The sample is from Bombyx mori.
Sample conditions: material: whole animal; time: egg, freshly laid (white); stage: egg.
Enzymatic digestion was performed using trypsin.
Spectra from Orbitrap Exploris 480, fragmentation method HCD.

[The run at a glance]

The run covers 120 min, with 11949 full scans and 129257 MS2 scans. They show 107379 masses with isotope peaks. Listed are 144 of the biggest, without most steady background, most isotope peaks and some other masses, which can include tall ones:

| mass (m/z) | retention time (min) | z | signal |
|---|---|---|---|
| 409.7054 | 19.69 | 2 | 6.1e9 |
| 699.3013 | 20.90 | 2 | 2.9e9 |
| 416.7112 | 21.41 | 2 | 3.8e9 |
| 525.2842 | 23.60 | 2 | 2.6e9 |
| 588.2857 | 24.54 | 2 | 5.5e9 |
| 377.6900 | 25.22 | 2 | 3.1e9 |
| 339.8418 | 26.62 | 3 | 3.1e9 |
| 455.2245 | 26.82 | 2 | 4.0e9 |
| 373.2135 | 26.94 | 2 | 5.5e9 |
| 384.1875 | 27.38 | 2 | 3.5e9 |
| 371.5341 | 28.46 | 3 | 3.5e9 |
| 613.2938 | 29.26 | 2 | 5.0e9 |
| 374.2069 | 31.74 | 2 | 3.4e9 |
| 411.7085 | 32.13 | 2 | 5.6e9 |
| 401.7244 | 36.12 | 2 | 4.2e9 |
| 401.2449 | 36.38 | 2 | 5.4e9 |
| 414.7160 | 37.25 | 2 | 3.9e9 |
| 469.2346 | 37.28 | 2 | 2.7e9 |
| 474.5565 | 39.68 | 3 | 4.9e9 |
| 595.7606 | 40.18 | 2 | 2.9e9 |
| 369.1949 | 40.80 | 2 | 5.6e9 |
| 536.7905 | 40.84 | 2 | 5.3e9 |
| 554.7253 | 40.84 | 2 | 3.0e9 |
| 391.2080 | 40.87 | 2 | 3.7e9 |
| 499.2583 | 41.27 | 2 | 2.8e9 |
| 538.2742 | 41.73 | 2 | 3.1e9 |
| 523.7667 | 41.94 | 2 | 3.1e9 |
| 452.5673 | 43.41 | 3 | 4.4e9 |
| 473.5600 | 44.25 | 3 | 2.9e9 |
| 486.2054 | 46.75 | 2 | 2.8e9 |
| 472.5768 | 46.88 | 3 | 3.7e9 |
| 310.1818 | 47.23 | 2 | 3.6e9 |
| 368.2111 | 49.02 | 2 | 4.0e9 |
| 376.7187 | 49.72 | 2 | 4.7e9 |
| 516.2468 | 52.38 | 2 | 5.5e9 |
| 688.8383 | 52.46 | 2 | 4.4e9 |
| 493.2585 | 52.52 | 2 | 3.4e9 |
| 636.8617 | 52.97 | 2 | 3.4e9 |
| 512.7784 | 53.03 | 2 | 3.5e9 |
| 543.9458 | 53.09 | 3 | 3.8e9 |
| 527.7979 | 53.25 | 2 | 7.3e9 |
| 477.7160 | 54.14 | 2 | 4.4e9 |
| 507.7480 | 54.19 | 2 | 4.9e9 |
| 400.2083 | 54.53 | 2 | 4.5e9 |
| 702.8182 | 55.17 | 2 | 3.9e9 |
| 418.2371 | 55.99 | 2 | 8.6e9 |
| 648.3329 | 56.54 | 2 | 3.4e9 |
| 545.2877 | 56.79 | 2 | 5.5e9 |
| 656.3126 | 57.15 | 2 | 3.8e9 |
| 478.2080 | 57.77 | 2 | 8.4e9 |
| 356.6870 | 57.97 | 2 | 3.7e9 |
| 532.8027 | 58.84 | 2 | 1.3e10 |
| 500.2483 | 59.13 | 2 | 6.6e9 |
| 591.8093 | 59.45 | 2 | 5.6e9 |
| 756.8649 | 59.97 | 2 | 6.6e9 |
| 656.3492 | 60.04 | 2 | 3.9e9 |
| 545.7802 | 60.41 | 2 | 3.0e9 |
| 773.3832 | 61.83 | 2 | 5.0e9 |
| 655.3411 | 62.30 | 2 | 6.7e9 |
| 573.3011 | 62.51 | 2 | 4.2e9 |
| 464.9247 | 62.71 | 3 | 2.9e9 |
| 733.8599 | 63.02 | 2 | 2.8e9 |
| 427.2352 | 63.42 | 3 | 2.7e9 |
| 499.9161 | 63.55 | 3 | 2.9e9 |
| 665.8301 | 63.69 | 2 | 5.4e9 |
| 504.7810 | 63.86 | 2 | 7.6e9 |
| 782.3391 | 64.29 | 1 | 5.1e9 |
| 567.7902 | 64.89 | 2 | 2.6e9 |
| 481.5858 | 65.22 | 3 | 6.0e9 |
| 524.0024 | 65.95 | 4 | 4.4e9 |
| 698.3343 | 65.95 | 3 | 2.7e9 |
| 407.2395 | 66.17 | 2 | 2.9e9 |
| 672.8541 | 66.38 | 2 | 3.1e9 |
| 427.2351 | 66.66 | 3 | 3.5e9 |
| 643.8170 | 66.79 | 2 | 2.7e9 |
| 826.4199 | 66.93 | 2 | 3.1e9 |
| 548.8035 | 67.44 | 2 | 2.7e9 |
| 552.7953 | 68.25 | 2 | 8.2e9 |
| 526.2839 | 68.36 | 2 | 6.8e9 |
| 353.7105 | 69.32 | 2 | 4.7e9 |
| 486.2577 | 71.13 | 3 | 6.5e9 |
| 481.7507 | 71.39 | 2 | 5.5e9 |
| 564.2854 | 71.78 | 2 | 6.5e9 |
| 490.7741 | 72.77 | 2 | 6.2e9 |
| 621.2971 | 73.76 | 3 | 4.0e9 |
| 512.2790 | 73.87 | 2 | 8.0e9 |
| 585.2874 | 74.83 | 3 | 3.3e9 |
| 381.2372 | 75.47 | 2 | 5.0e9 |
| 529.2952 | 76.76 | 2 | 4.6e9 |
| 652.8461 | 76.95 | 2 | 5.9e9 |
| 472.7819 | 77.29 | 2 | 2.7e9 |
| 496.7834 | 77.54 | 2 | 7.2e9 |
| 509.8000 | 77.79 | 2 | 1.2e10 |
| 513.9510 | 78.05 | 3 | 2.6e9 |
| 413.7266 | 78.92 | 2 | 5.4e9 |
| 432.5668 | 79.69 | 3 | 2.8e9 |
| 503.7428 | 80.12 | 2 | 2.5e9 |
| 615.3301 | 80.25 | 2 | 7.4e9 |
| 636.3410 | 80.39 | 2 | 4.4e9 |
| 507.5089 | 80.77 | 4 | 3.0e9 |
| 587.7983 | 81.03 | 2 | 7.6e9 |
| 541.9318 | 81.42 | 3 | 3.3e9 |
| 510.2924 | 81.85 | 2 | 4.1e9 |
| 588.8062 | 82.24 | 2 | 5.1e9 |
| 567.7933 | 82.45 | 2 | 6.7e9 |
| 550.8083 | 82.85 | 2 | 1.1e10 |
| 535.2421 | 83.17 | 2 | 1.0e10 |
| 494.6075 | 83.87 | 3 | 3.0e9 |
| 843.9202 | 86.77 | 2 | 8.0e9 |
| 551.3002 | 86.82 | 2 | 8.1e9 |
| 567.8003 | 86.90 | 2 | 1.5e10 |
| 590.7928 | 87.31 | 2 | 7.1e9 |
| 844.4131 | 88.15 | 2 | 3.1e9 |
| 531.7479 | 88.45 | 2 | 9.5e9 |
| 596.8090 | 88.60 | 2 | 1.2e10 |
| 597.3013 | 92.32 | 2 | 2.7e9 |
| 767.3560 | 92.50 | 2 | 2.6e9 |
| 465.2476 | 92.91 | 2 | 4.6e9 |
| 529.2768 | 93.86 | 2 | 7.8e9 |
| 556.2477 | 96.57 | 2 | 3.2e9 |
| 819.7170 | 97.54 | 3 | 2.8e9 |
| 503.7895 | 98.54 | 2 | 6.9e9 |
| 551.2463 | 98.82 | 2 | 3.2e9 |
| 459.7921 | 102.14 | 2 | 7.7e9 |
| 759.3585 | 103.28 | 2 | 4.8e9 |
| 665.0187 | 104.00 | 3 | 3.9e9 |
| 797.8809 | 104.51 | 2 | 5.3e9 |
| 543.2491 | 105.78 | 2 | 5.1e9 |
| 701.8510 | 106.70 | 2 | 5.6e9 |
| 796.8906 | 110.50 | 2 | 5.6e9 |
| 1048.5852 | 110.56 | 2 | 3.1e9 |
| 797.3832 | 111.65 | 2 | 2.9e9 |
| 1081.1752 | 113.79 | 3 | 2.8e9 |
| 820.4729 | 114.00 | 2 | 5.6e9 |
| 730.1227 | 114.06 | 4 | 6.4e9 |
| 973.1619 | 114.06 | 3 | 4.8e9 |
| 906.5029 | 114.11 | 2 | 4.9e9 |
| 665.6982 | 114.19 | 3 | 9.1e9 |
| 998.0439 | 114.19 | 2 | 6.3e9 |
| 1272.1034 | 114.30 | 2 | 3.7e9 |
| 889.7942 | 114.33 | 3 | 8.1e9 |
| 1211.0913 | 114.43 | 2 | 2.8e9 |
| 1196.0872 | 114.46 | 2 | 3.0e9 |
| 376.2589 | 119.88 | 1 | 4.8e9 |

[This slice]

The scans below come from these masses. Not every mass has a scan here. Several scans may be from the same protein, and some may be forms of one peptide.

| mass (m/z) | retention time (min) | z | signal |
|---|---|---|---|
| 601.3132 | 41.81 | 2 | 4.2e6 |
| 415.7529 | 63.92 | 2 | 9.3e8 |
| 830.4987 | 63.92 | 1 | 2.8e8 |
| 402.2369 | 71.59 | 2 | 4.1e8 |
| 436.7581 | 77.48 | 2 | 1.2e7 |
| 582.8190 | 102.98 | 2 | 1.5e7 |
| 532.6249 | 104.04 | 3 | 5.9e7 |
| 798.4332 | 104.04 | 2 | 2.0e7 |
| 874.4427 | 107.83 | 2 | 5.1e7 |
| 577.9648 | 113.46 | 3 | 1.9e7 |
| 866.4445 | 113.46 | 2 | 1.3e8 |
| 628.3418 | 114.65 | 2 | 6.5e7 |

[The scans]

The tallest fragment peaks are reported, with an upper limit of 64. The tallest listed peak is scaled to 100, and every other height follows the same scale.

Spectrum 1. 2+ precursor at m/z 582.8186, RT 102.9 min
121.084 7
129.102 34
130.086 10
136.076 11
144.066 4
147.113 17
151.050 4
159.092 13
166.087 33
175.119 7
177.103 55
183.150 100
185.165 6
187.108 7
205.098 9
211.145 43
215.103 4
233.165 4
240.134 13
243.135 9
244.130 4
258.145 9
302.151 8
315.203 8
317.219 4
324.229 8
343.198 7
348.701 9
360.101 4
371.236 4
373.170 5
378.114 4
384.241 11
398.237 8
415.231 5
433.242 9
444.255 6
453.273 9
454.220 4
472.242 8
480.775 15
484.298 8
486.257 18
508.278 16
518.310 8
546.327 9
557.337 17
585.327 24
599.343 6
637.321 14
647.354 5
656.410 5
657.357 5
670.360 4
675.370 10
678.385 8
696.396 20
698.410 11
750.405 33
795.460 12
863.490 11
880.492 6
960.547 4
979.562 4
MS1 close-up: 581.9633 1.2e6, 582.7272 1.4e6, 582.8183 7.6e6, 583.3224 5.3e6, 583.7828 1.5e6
Leading candidate: GFPIIEKDVF - near certain
Peak assignments:
| m/z | ion |
|---|---|
| 166.09 | y1 |
| 177.10 | a2 |
| 205.10 | b2 |
| 302.15 | b3 |
| 324.23 | int(PII) |
| 343.20 | int(KDV) |
| 373.17 | int(EKD) |
| 415.23 | b4 |
| 453.27 | int(PIIE) |
| 472.24 | int(EKDV) |
| 480.78 | y8 2+ |
| 486.26 | int(IEKD) |
| 508.28 | y4 |
| 637.32 | y5 |
| 657.36 | b6 |
| 696.40 | int(PIIEKD) |
| 750.41 | y6 |
| 863.49 | y7 |
| 960.55 | y8 |

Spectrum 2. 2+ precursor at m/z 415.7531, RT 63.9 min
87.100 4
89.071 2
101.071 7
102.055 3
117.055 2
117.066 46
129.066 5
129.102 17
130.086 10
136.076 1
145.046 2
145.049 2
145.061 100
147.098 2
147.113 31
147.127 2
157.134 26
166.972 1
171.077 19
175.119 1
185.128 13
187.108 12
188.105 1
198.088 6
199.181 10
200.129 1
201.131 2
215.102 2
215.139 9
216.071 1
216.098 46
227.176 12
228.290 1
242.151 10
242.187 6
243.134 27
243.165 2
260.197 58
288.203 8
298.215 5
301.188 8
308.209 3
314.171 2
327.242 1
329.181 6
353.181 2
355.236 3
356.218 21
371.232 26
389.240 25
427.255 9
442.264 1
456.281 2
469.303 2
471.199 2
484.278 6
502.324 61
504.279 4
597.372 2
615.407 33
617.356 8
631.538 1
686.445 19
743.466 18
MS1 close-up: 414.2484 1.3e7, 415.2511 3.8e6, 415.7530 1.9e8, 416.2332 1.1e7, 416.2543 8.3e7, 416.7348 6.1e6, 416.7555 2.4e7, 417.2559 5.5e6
Leading candidate: SGAIIELK - near certain
Peak assignments:
| m/z | ion |
|---|---|
| 101.07 | int(GA-CO) |
| 102.06 | imm(E) |
| 117.07 | a2 |
| 129.07 | int(GA) |
| 129.10 | y1-H2O |
| 130.09 | y1-NH3 |
| 145.06 | b2 |
| 147.11 | y1 |
| 157.13 | int(AI-CO) |
| 185.13 | int(AI) |
| 188.11 | a3 |
| 198.09 | b3-H2O |
| 199.18 | int(II-CO) |
| 215.14 | int(IE-CO) |
| 216.10 | b3 |
| 227.18 | int(II) |
| 242.15 | int(GAI) |
| 242.19 | y2-H2O |
| 243.13 | int(IE) |
| 260.20 | y2 |
| 298.22 | int(AII) |
| 301.19 | a4 |
| 308.21 | y5 2+ |
| 329.18 | b4 |
| 355.24 | int(GAII) |
| 356.22 | int(IIE) |
| 371.23 | y3-H2O |
| 389.24 | y3 |
| 427.26 | int(AIIE) |
| 442.26 | b5 |
| 469.30 | int(IIEL) |
| 502.32 | y4 |
| 615.41 | y5 |
| 686.45 | y6 |
| 743.47 | y7 |

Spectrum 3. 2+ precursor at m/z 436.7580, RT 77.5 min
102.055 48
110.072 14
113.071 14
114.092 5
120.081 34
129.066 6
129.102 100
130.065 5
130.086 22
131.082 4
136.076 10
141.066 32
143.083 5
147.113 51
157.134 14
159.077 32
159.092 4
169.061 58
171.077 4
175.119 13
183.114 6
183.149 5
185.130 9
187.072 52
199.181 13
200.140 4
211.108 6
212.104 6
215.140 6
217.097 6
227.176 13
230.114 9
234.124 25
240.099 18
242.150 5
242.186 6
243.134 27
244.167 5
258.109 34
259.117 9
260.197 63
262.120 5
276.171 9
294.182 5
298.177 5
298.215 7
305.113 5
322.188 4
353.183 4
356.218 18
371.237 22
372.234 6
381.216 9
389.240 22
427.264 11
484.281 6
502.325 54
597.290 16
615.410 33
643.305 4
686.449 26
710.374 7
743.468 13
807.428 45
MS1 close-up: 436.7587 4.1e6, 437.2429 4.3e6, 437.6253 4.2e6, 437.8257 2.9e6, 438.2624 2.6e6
Against scan 2, the neutral mass is about 42.01 Da heavier. Recurring here: that scan's y1, y2, y3, y4, y5, y6 and y7. Moved by the same mass: that scan's b2 to 187.07, b3 to 258.11, b5 to 484.28.
Leading candidate: [+42.0106]-SGAIIELK - very likely
Peak assignments:
| m/z | ion |
|---|---|
| 102.06 | a1 |
| 129.07 | int(GA) |
| 129.10 | y1-H2O |
| 130.09 | y1-NH3 |
| 147.11 | y1 |
| 157.13 | int(AI-CO) |
| 159.08 | a2 |
| 169.06 | b2-H2O |
| 185.13 | int(AI) |
| 187.07 | b2 |
| 199.18 | int(II-CO) |
| 215.14 | int(IE-CO) |
| 227.18 | int(II) |
| 230.11 | a3 |
| 240.10 | b3-H2O |
| 242.15 | int(GAI) |
| 242.19 | y2-H2O |
| 243.13 | int(IE) |
| 258.11 | b3 |
| 260.20 | y2 |
| 298.22 | int(AII) |
| 353.18 | b4-H2O |
| 356.22 | int(IIE) |
| 372.23 | y7 2+ |
| 389.24 | y3 |
| 484.28 | b5 |
| 502.33 | y4 |
| 615.41 | y5 |
| 686.45 | y6 |
| 743.47 | y7 |

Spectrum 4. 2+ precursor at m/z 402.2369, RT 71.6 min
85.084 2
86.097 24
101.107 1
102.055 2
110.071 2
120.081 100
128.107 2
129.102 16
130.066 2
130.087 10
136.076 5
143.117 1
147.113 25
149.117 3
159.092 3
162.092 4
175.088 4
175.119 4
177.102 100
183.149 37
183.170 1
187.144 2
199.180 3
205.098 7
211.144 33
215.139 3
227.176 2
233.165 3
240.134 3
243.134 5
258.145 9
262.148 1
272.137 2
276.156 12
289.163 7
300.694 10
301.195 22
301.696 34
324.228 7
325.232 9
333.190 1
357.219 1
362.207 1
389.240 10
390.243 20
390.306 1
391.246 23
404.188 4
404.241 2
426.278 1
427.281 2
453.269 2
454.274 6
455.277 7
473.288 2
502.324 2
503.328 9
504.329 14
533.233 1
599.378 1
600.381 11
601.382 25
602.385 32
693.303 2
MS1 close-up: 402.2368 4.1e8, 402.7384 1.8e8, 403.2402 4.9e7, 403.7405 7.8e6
Against scan 1, the neutral mass is about 361.16 Da lighter. The peaks in common include scan 1's b2. Moved by the same mass: that scan's y4 to 147.11 (y1 here), y5 to 276.16 (y2 here), y6 to 389.24 (y3 here), y7 to 502.32 (y4 here), y8 to 599.38 (y5 here).
Leading candidate: GFPIIEK - likely
Peak assignments:
| m/z | ion |
|---|---|
| 86.10 | imm(L/I) |
| 101.11 | imm(K) |
| 102.06 | imm(E) |
| 120.08 | imm(F) |
| 129.10 | y1-H2O |
| 130.09 | y1-NH3 |
| 147.11 | y1 |
| 177.10 | a2 |
| 183.15 | int(PI-CO) |
| 199.18 | int(II-CO) |
| 205.10 | b2 |
| 211.14 | int(PI) |
| 215.14 | int(IE-CO) |
| 227.18 | int(II) |
| 243.13 | int(IE) |
| 258.15 | y2-H2O |
| 276.16 | y2 |
| 324.23 | int(PII) |
| 389.24 | y3 |
| 453.27 | int(PIIE) |
| 502.32 | y4 |
| 599.38 | y5 |

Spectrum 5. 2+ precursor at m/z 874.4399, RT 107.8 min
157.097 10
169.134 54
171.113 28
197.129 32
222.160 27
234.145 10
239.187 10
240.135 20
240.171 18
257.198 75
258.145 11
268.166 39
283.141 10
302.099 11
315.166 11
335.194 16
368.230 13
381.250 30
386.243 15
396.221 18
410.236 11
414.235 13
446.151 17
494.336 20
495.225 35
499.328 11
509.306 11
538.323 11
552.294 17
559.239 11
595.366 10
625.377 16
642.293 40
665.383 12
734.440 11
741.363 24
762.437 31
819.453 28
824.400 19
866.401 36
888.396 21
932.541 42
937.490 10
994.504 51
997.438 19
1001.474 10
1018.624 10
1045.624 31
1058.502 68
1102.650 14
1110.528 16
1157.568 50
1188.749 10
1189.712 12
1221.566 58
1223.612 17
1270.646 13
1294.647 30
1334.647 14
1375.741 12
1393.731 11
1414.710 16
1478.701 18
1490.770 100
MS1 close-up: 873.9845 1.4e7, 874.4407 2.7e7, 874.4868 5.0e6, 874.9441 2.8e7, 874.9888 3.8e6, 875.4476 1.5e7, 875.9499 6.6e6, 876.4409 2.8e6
Leading candidate: IGVGSLYGLM[+15.9949]VFC[+57.0215]TSK - near certain
Peak assignments:
| m/z | ion |
|---|---|
| 171.11 | b2 |
| 234.15 | y2 |
| 240.14 | int(GSL-H2O) |
| 258.15 | int(GSL) |
| 335.19 | y3 |
| 386.24 | a5 |
| 396.22 | b5-H2O |
| 414.24 | b5 |
| 495.23 | y4 |
| 509.31 | b6-H2O |
| 642.29 | y5 |
| 741.36 | y6 |
| 824.40 | y7-CH4SO |
| 888.40 | y7 |
| 994.50 | y9-CH4SO |
| 1001.47 | y8 |
| 1058.50 | y9 |
| 1157.57 | y10-CH4SO |
| 1221.57 | y10 |
| 1270.65 | y11-CH4SO |
| 1334.65 | y11 |
| 1414.71 | y13-CH4SO |
| 1478.70 | y13 |

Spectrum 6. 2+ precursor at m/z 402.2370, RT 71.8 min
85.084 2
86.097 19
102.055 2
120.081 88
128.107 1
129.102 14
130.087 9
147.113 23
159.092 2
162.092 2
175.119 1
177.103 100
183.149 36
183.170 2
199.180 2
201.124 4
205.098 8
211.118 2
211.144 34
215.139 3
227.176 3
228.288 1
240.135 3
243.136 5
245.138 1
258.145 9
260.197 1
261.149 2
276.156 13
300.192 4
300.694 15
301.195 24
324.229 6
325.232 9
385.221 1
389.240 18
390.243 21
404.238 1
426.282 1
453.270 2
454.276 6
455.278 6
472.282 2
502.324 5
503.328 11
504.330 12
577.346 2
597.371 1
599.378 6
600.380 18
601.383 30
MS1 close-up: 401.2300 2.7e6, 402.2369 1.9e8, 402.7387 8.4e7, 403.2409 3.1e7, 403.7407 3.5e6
Compared with scan 1, the neutral mass is about 361.16 Da lighter. The peaks in common include that scan's b2. Shifted by that mass: that scan's y4 to 147.11 (y1 here), y5 to 276.16 (y2 here), y6 to 389.24 (y3 here), y7 to 502.32 (y4 here), y8 to 599.38 (y5 here).
Leading candidate: GFPIIEK - likely
Peak assignments:
| m/z | ion |
|---|---|
| 86.10 | imm(L/I) |
| 102.06 | imm(E) |
| 120.08 | imm(F) |
| 129.10 | y1-H2O |
| 130.09 | y1-NH3 |
| 147.11 | y1 |
| 177.10 | a2 |
| 183.15 | int(PI-CO) |
| 199.18 | int(II-CO) |
| 205.10 | b2 |
| 211.14 | int(PI) |
| 215.14 | int(IE-CO) |
| 227.18 | int(II) |
| 243.14 | int(IE) |
| 258.15 | y2-H2O |
| 276.16 | y2 |
| 300.19 | y5 2+ |
| 324.23 | int(PII) |
| 389.24 | y3 |
| 453.27 | int(PIIE) |
| 502.32 | y4 |
| 599.38 | y5 |

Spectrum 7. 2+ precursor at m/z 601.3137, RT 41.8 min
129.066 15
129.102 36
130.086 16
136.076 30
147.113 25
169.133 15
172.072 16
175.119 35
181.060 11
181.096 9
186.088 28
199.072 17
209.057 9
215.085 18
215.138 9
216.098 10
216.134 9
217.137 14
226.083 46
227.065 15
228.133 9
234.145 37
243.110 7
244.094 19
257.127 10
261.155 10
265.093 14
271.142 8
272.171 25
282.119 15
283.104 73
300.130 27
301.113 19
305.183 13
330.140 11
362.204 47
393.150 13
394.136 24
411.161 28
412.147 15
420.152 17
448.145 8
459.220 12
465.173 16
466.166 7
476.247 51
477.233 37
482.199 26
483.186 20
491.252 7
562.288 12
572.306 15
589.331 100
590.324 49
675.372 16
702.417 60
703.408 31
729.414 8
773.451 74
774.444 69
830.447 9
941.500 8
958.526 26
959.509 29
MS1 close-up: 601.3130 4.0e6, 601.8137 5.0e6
Leading candidate: ENGQAILNGASK - near certain
Peak assignments:
| m/z | ion |
|---|---|
| 129.07 | int(GA) |
| 129.10 | y1-H2O |
| 130.09 | y1-NH3 |
| 147.11 | y1 |
| 172.07 | int(NG) |
| 186.09 | int(GQ) |
| 216.10 | a2 |
| 216.13 | y2-H2O |
| 226.08 | b2-H2O |
| 227.07 | b2-NH3 |
| 228.13 | int(LN) |
| 234.15 | y2 |
| 243.11 | int(NGA) |
| 244.09 | b2 |
| 257.13 | int(GQA) |
| 283.10 | b3-H2O |
| 300.13 | int(NGQ) |
| 301.11 | b3 |
| 305.18 | y3 |
| 330.14 | int(NGAS) |
| 362.20 | y4 |
| 411.16 | b4-H2O |
| 412.15 | b4-NH3 |
| 459.22 | y5-NH3 |
| 476.25 | y5 |
| 482.20 | b5-H2O |
| 483.19 | b5-NH3 |
| 572.31 | y6-NH3 |
| 589.33 | y6 |
| 702.42 | y7 |
| 773.45 | y8 |
| 941.50 | y10-NH3 |
| 958.53 | y10 |

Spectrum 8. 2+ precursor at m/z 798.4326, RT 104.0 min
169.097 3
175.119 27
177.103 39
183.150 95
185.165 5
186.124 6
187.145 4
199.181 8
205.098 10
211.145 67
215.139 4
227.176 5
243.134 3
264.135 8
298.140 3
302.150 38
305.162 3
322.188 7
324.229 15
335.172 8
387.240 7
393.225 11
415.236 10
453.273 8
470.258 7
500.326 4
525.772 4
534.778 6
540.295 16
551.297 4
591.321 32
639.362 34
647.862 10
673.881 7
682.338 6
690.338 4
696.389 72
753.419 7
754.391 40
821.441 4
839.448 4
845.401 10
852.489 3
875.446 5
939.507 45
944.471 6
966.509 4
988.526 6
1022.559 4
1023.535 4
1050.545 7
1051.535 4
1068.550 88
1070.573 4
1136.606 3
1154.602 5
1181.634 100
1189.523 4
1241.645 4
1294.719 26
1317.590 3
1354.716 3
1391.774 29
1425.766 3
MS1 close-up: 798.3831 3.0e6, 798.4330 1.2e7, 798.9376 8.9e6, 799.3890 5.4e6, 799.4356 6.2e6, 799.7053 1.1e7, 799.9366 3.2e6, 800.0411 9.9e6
Against scan 1, the neutral mass is about 431.23 Da heavier. The peaks in common include that scan's b2, b3 and b4. Shifted by that mass: that scan's y4 to 939.51 (y7 here), y5 to 1068.55 (y8 here), y6 to 1181.63 (y9 here), y7 to 1294.72 (y10 here), y8 to 1391.77 (y11 here).
Leading candidate: GFPIIEK[+57.0215]DVFAFR - likely
Peak assignments:
| m/z | ion |
|---|---|
| 175.12 | y1 |
| 177.10 | a2 |
| 183.15 | int(PI-CO) |
| 199.18 | int(II-CO) |
| 205.10 | b2 |
| 211.15 | int(PI) |
| 215.14 | int(IE-CO) |
| 227.18 | int(II) |
| 243.13 | int(IE) |
| 302.15 | b3 |
| 305.16 | y2-NH3 |
| 322.19 | y2 |
| 324.23 | int(PII) |
| 387.24 | a4 |
| 393.23 | y3 |
| 415.24 | b4 |
| 453.27 | int(PIIE) |
| 470.26 | y7 2+ |
| 525.77 | y8-H2O 2+ |
| 534.78 | y8 2+ |
| 540.30 | y4 |
| 591.32 | y9 2+ |
| 639.36 | y5 |
| 647.86 | y10 2+ |
| 696.39 | y11 2+ |
| 753.42 | int(PIIEK[+57.0215]D) |
| 754.39 | y6 |
| 939.51 | y7 |
| 1050.55 | y8-H2O |
| 1068.55 | y8 |
| 1181.63 | y9 |
| 1294.72 | y10 |
| 1391.77 | y11 |

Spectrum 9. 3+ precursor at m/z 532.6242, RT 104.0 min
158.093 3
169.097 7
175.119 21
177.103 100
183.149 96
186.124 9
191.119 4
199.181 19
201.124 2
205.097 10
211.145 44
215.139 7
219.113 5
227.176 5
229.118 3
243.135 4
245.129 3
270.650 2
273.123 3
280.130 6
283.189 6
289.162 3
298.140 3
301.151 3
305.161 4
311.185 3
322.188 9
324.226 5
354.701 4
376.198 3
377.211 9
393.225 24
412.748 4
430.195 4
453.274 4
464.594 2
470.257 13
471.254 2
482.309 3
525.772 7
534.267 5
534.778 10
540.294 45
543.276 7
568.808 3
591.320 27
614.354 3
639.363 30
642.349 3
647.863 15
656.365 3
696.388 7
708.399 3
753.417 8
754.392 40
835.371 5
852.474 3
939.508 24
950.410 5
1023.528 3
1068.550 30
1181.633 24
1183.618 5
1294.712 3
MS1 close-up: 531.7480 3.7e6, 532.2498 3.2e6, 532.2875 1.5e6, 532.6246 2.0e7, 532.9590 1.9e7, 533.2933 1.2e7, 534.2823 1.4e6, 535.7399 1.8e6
Compared with scan 1, this peptide measures about 431.23 Da heavier. Recurring here: that scan's b2. Shifted by that mass, divided by the ion's charge: that scan's y4 to 939.51 (y7 here), y5 to 1068.55 (y8 here), y6 to 1181.63 (y9 here), y7 to 1294.71 (y10 here), y8 2+ to 696.39 (y11 2+ here).
Leading candidate: GFPIIEK[+57.0215]DVFAFR - likely
Peak assignments:
| m/z | ion |
|---|---|
| 158.09 | y1-NH3 |
| 175.12 | y1 |
| 177.10 | a2 |
| 183.15 | int(PI-CO) |
| 191.12 | int(FA-CO) |
| 199.18 | int(II-CO) |
| 205.10 | b2 |
| 211.15 | int(PI) |
| 215.14 | int(IE-CO) |
| 219.11 | int(FA) |
| 227.18 | int(II) |
| 243.14 | int(IE) |
| 245.13 | int(FP) |
| 270.65 | y4 2+ |
| 301.15 | int(K[+57.0215]D) |
| 305.16 | y2-NH3 |
| 322.19 | y2 |
| 324.23 | int(PII) |
| 376.20 | y3-NH3 |
| 393.23 | y3 |
| 430.20 | int(EK[+57.0215]D) |
| 453.27 | int(PIIE) |
| 464.59 | y11 3+ |
| 470.26 | y7 2+ |
| 525.77 | y8-H2O 2+ |
| 534.78 | y8 2+ |
| 540.29 | y4 |
| 543.28 | int(IEK[+57.0215]D) |
| 591.32 | y9 2+ |
| 639.36 | y5 |
| 647.86 | y10 2+ |
| 696.39 | y11 2+ |
| 753.42 | int(PIIEK[+57.0215]D) |
| 754.39 | y6 |
| 939.51 | y7 |
| 1068.55 | y8 |
| 1181.63 | y9 |
| 1294.71 | y10 |

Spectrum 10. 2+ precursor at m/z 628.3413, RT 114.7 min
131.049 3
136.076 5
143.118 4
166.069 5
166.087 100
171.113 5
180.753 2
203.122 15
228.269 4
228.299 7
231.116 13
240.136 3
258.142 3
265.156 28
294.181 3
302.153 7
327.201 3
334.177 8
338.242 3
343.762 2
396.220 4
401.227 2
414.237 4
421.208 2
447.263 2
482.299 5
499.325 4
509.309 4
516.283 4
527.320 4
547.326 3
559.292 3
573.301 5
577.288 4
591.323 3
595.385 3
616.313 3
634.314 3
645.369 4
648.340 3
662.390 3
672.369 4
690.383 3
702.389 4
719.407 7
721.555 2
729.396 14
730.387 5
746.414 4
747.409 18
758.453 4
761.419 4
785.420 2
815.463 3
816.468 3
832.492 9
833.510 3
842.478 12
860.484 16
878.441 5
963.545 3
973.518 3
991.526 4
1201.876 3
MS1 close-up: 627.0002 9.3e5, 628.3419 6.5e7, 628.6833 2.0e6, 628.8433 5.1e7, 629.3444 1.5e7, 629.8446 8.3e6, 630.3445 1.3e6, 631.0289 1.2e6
Leading candidate: IGVGSLYGLMVF - near certain
Peak assignments:
| m/z | ion |
|---|---|
| 136.08 | imm(Y) |
| 143.12 | a2 |
| 166.09 | y1 |
| 171.11 | b2 |
| 203.12 | int(MV-CO) |
| 231.12 | int(MV) |
| 265.16 | y2 |
| 302.15 | int(GLM) |
| 327.20 | b4 |
| 334.18 | int(LYG) |
| 396.22 | b5-H2O |
| 414.24 | b5 |
| 421.21 | int(GSLY) |
| 447.26 | int(LYGL) |
| 499.33 | a6 |
| 509.31 | b6-H2O |
| 527.32 | b6 |
| 662.39 | a7 |
| 672.37 | b7-H2O |
| 690.38 | b7 |
| 719.41 | a8 |
| 729.40 | b8-H2O |
| 747.41 | b8 |
| 832.49 | a9 |
| 842.48 | b9-H2O |
| 860.48 | b9 |
| 973.52 | b10-H2O |
| 991.53 | b10 |

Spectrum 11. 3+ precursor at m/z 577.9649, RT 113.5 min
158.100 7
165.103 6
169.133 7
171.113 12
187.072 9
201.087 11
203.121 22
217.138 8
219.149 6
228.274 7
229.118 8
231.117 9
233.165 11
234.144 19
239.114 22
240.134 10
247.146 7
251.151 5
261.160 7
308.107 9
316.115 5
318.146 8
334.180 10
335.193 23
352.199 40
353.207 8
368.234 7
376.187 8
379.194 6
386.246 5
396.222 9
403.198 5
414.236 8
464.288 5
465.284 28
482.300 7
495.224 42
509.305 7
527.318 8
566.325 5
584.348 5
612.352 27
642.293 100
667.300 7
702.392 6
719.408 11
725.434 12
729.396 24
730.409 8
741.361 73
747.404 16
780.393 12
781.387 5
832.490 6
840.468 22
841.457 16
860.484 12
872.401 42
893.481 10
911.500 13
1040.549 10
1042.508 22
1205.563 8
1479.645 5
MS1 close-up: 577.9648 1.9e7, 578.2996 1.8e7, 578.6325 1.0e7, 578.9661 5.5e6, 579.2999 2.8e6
Compared with scan 5, the neutral mass is about 15.99 Da lighter. The peaks in common include scan 5's b2, b5, y2, y3, y4, y5 and y6. Moved by the same mass: that scan's y7 to 872.40, y9 to 1042.51, y10 to 1205.56.
Leading candidate: IGVGSLYGLMVFC[+57.0215]TSK - near certain
Peak assignments:
| m/z | ion |
|---|---|
| 171.11 | b2 |
| 203.12 | int(MV-CO) |
| 219.15 | int(VF-CO) |
| 231.12 | int(MV) |
| 234.14 | y2 |
| 247.15 | int(VF) |
| 308.11 | int(FC[+57.0215]) |
| 335.19 | y3 |
| 396.22 | b5-H2O |
| 414.24 | b5 |
| 495.22 | y4 |
| 509.31 | b6-H2O |
| 527.32 | b6 |
| 642.29 | y5 |
| 719.41 | a8 |
| 729.40 | b8-H2O |
| 741.36 | y6 |
| 747.40 | b8 |
| 781.39 | y14 2+ |
| 832.49 | a9 |
| 860.48 | b9 |
| 872.40 | y7 |
| 1042.51 | y9 |
| 1205.56 | y10 |

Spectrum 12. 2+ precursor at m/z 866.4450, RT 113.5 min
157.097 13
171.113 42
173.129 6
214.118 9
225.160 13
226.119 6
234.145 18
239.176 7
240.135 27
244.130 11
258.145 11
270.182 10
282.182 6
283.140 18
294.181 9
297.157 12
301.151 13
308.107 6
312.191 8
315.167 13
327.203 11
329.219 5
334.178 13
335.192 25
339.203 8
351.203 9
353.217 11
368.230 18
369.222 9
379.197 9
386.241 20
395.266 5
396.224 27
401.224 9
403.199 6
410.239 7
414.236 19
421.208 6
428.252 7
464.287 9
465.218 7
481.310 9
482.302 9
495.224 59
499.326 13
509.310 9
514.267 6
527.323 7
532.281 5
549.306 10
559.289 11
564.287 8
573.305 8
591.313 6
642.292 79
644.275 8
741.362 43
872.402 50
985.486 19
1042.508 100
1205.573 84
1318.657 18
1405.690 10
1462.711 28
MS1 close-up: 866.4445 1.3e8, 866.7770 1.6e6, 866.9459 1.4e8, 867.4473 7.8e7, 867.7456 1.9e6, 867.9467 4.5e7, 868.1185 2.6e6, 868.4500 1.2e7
The same neutral mass as scan 11, in a different charge state and at about the same time. Recurring here: scan 11's y2, y3, y4, y5, y6, y7, y9 and y10.
Leading candidate: IGVGSLYGLMVFC[+57.0215]TSK - near certain
Peak assignments:
| m/z | ion |
|---|---|
| 157.10 | int(GV) |
| 171.11 | b2 |
| 214.12 | int(GVG) |
| 226.12 | int(VGS-H2O) |
| 234.15 | y2 |
| 240.14 | int(GSL-H2O) |
| 244.13 | int(VGS) |
| 258.15 | int(GSL) |
| 270.18 | b3 |
| 301.15 | int(GVGS) |
| 308.11 | int(FC[+57.0215]) |
| 327.20 | b4 |
| 334.18 | int(LYG) |
| 335.19 | y3 |
| 386.24 | a5 |
| 396.22 | b5-H2O |
| 401.22 | int(GLMV) |
| 414.24 | b5 |
| 421.21 | int(GSLY) |
| 465.22 | int(YGLM) |
| 495.22 | y4 |
| 499.33 | a6 |
| 509.31 | b6-H2O |
| 527.32 | b6 |
| 642.29 | y5 |
| 741.36 | y6 |
| 872.40 | y7 |
| 985.49 | y8 |
| 1042.51 | y9 |
| 1205.57 | y10 |
| 1318.66 | y11 |
| 1405.69 | y12 |
| 1462.71 | y13 |

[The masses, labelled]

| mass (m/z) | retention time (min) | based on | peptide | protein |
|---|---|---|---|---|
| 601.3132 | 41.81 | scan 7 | ENGQAILNGASK | I |
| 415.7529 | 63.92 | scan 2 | SGAIIELK | I |
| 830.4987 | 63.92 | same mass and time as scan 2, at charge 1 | SGAIIELK | I |
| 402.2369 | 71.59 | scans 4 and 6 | GFPIIEK (uncertain) | I, if the peptide is right |
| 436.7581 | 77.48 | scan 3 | [+42.0106]-SGAIIELK | I |
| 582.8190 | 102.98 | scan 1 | GFPIIEKDVF | I |
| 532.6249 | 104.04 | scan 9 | GFPIIEK[+57.0215]DVFAFR (uncertain) | I, if the peptide is right |
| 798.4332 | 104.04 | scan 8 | GFPIIEK[+57.0215]DVFAFR (uncertain) | I, if the peptide is right |
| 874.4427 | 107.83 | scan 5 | IGVGSLYGLM[+15.9949]VFC[+57.0215]TSK | I |
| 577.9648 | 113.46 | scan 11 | IGVGSLYGLMVFC[+57.0215]TSK | I |
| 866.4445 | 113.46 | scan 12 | IGVGSLYGLMVFC[+57.0215]TSK | I |
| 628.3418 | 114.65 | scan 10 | IGVGSLYGLMVF | I |

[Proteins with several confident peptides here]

- Scans 1, 2, 3, 5, 7, 10, 11 and 12: 5 peptides of Apolipophorin protein (I, G1UIS8). These scans cover residues 2801-2830 and 2839-2854 of its 3317 residues. Scans 4, 6, 8 and 9 may belong here too.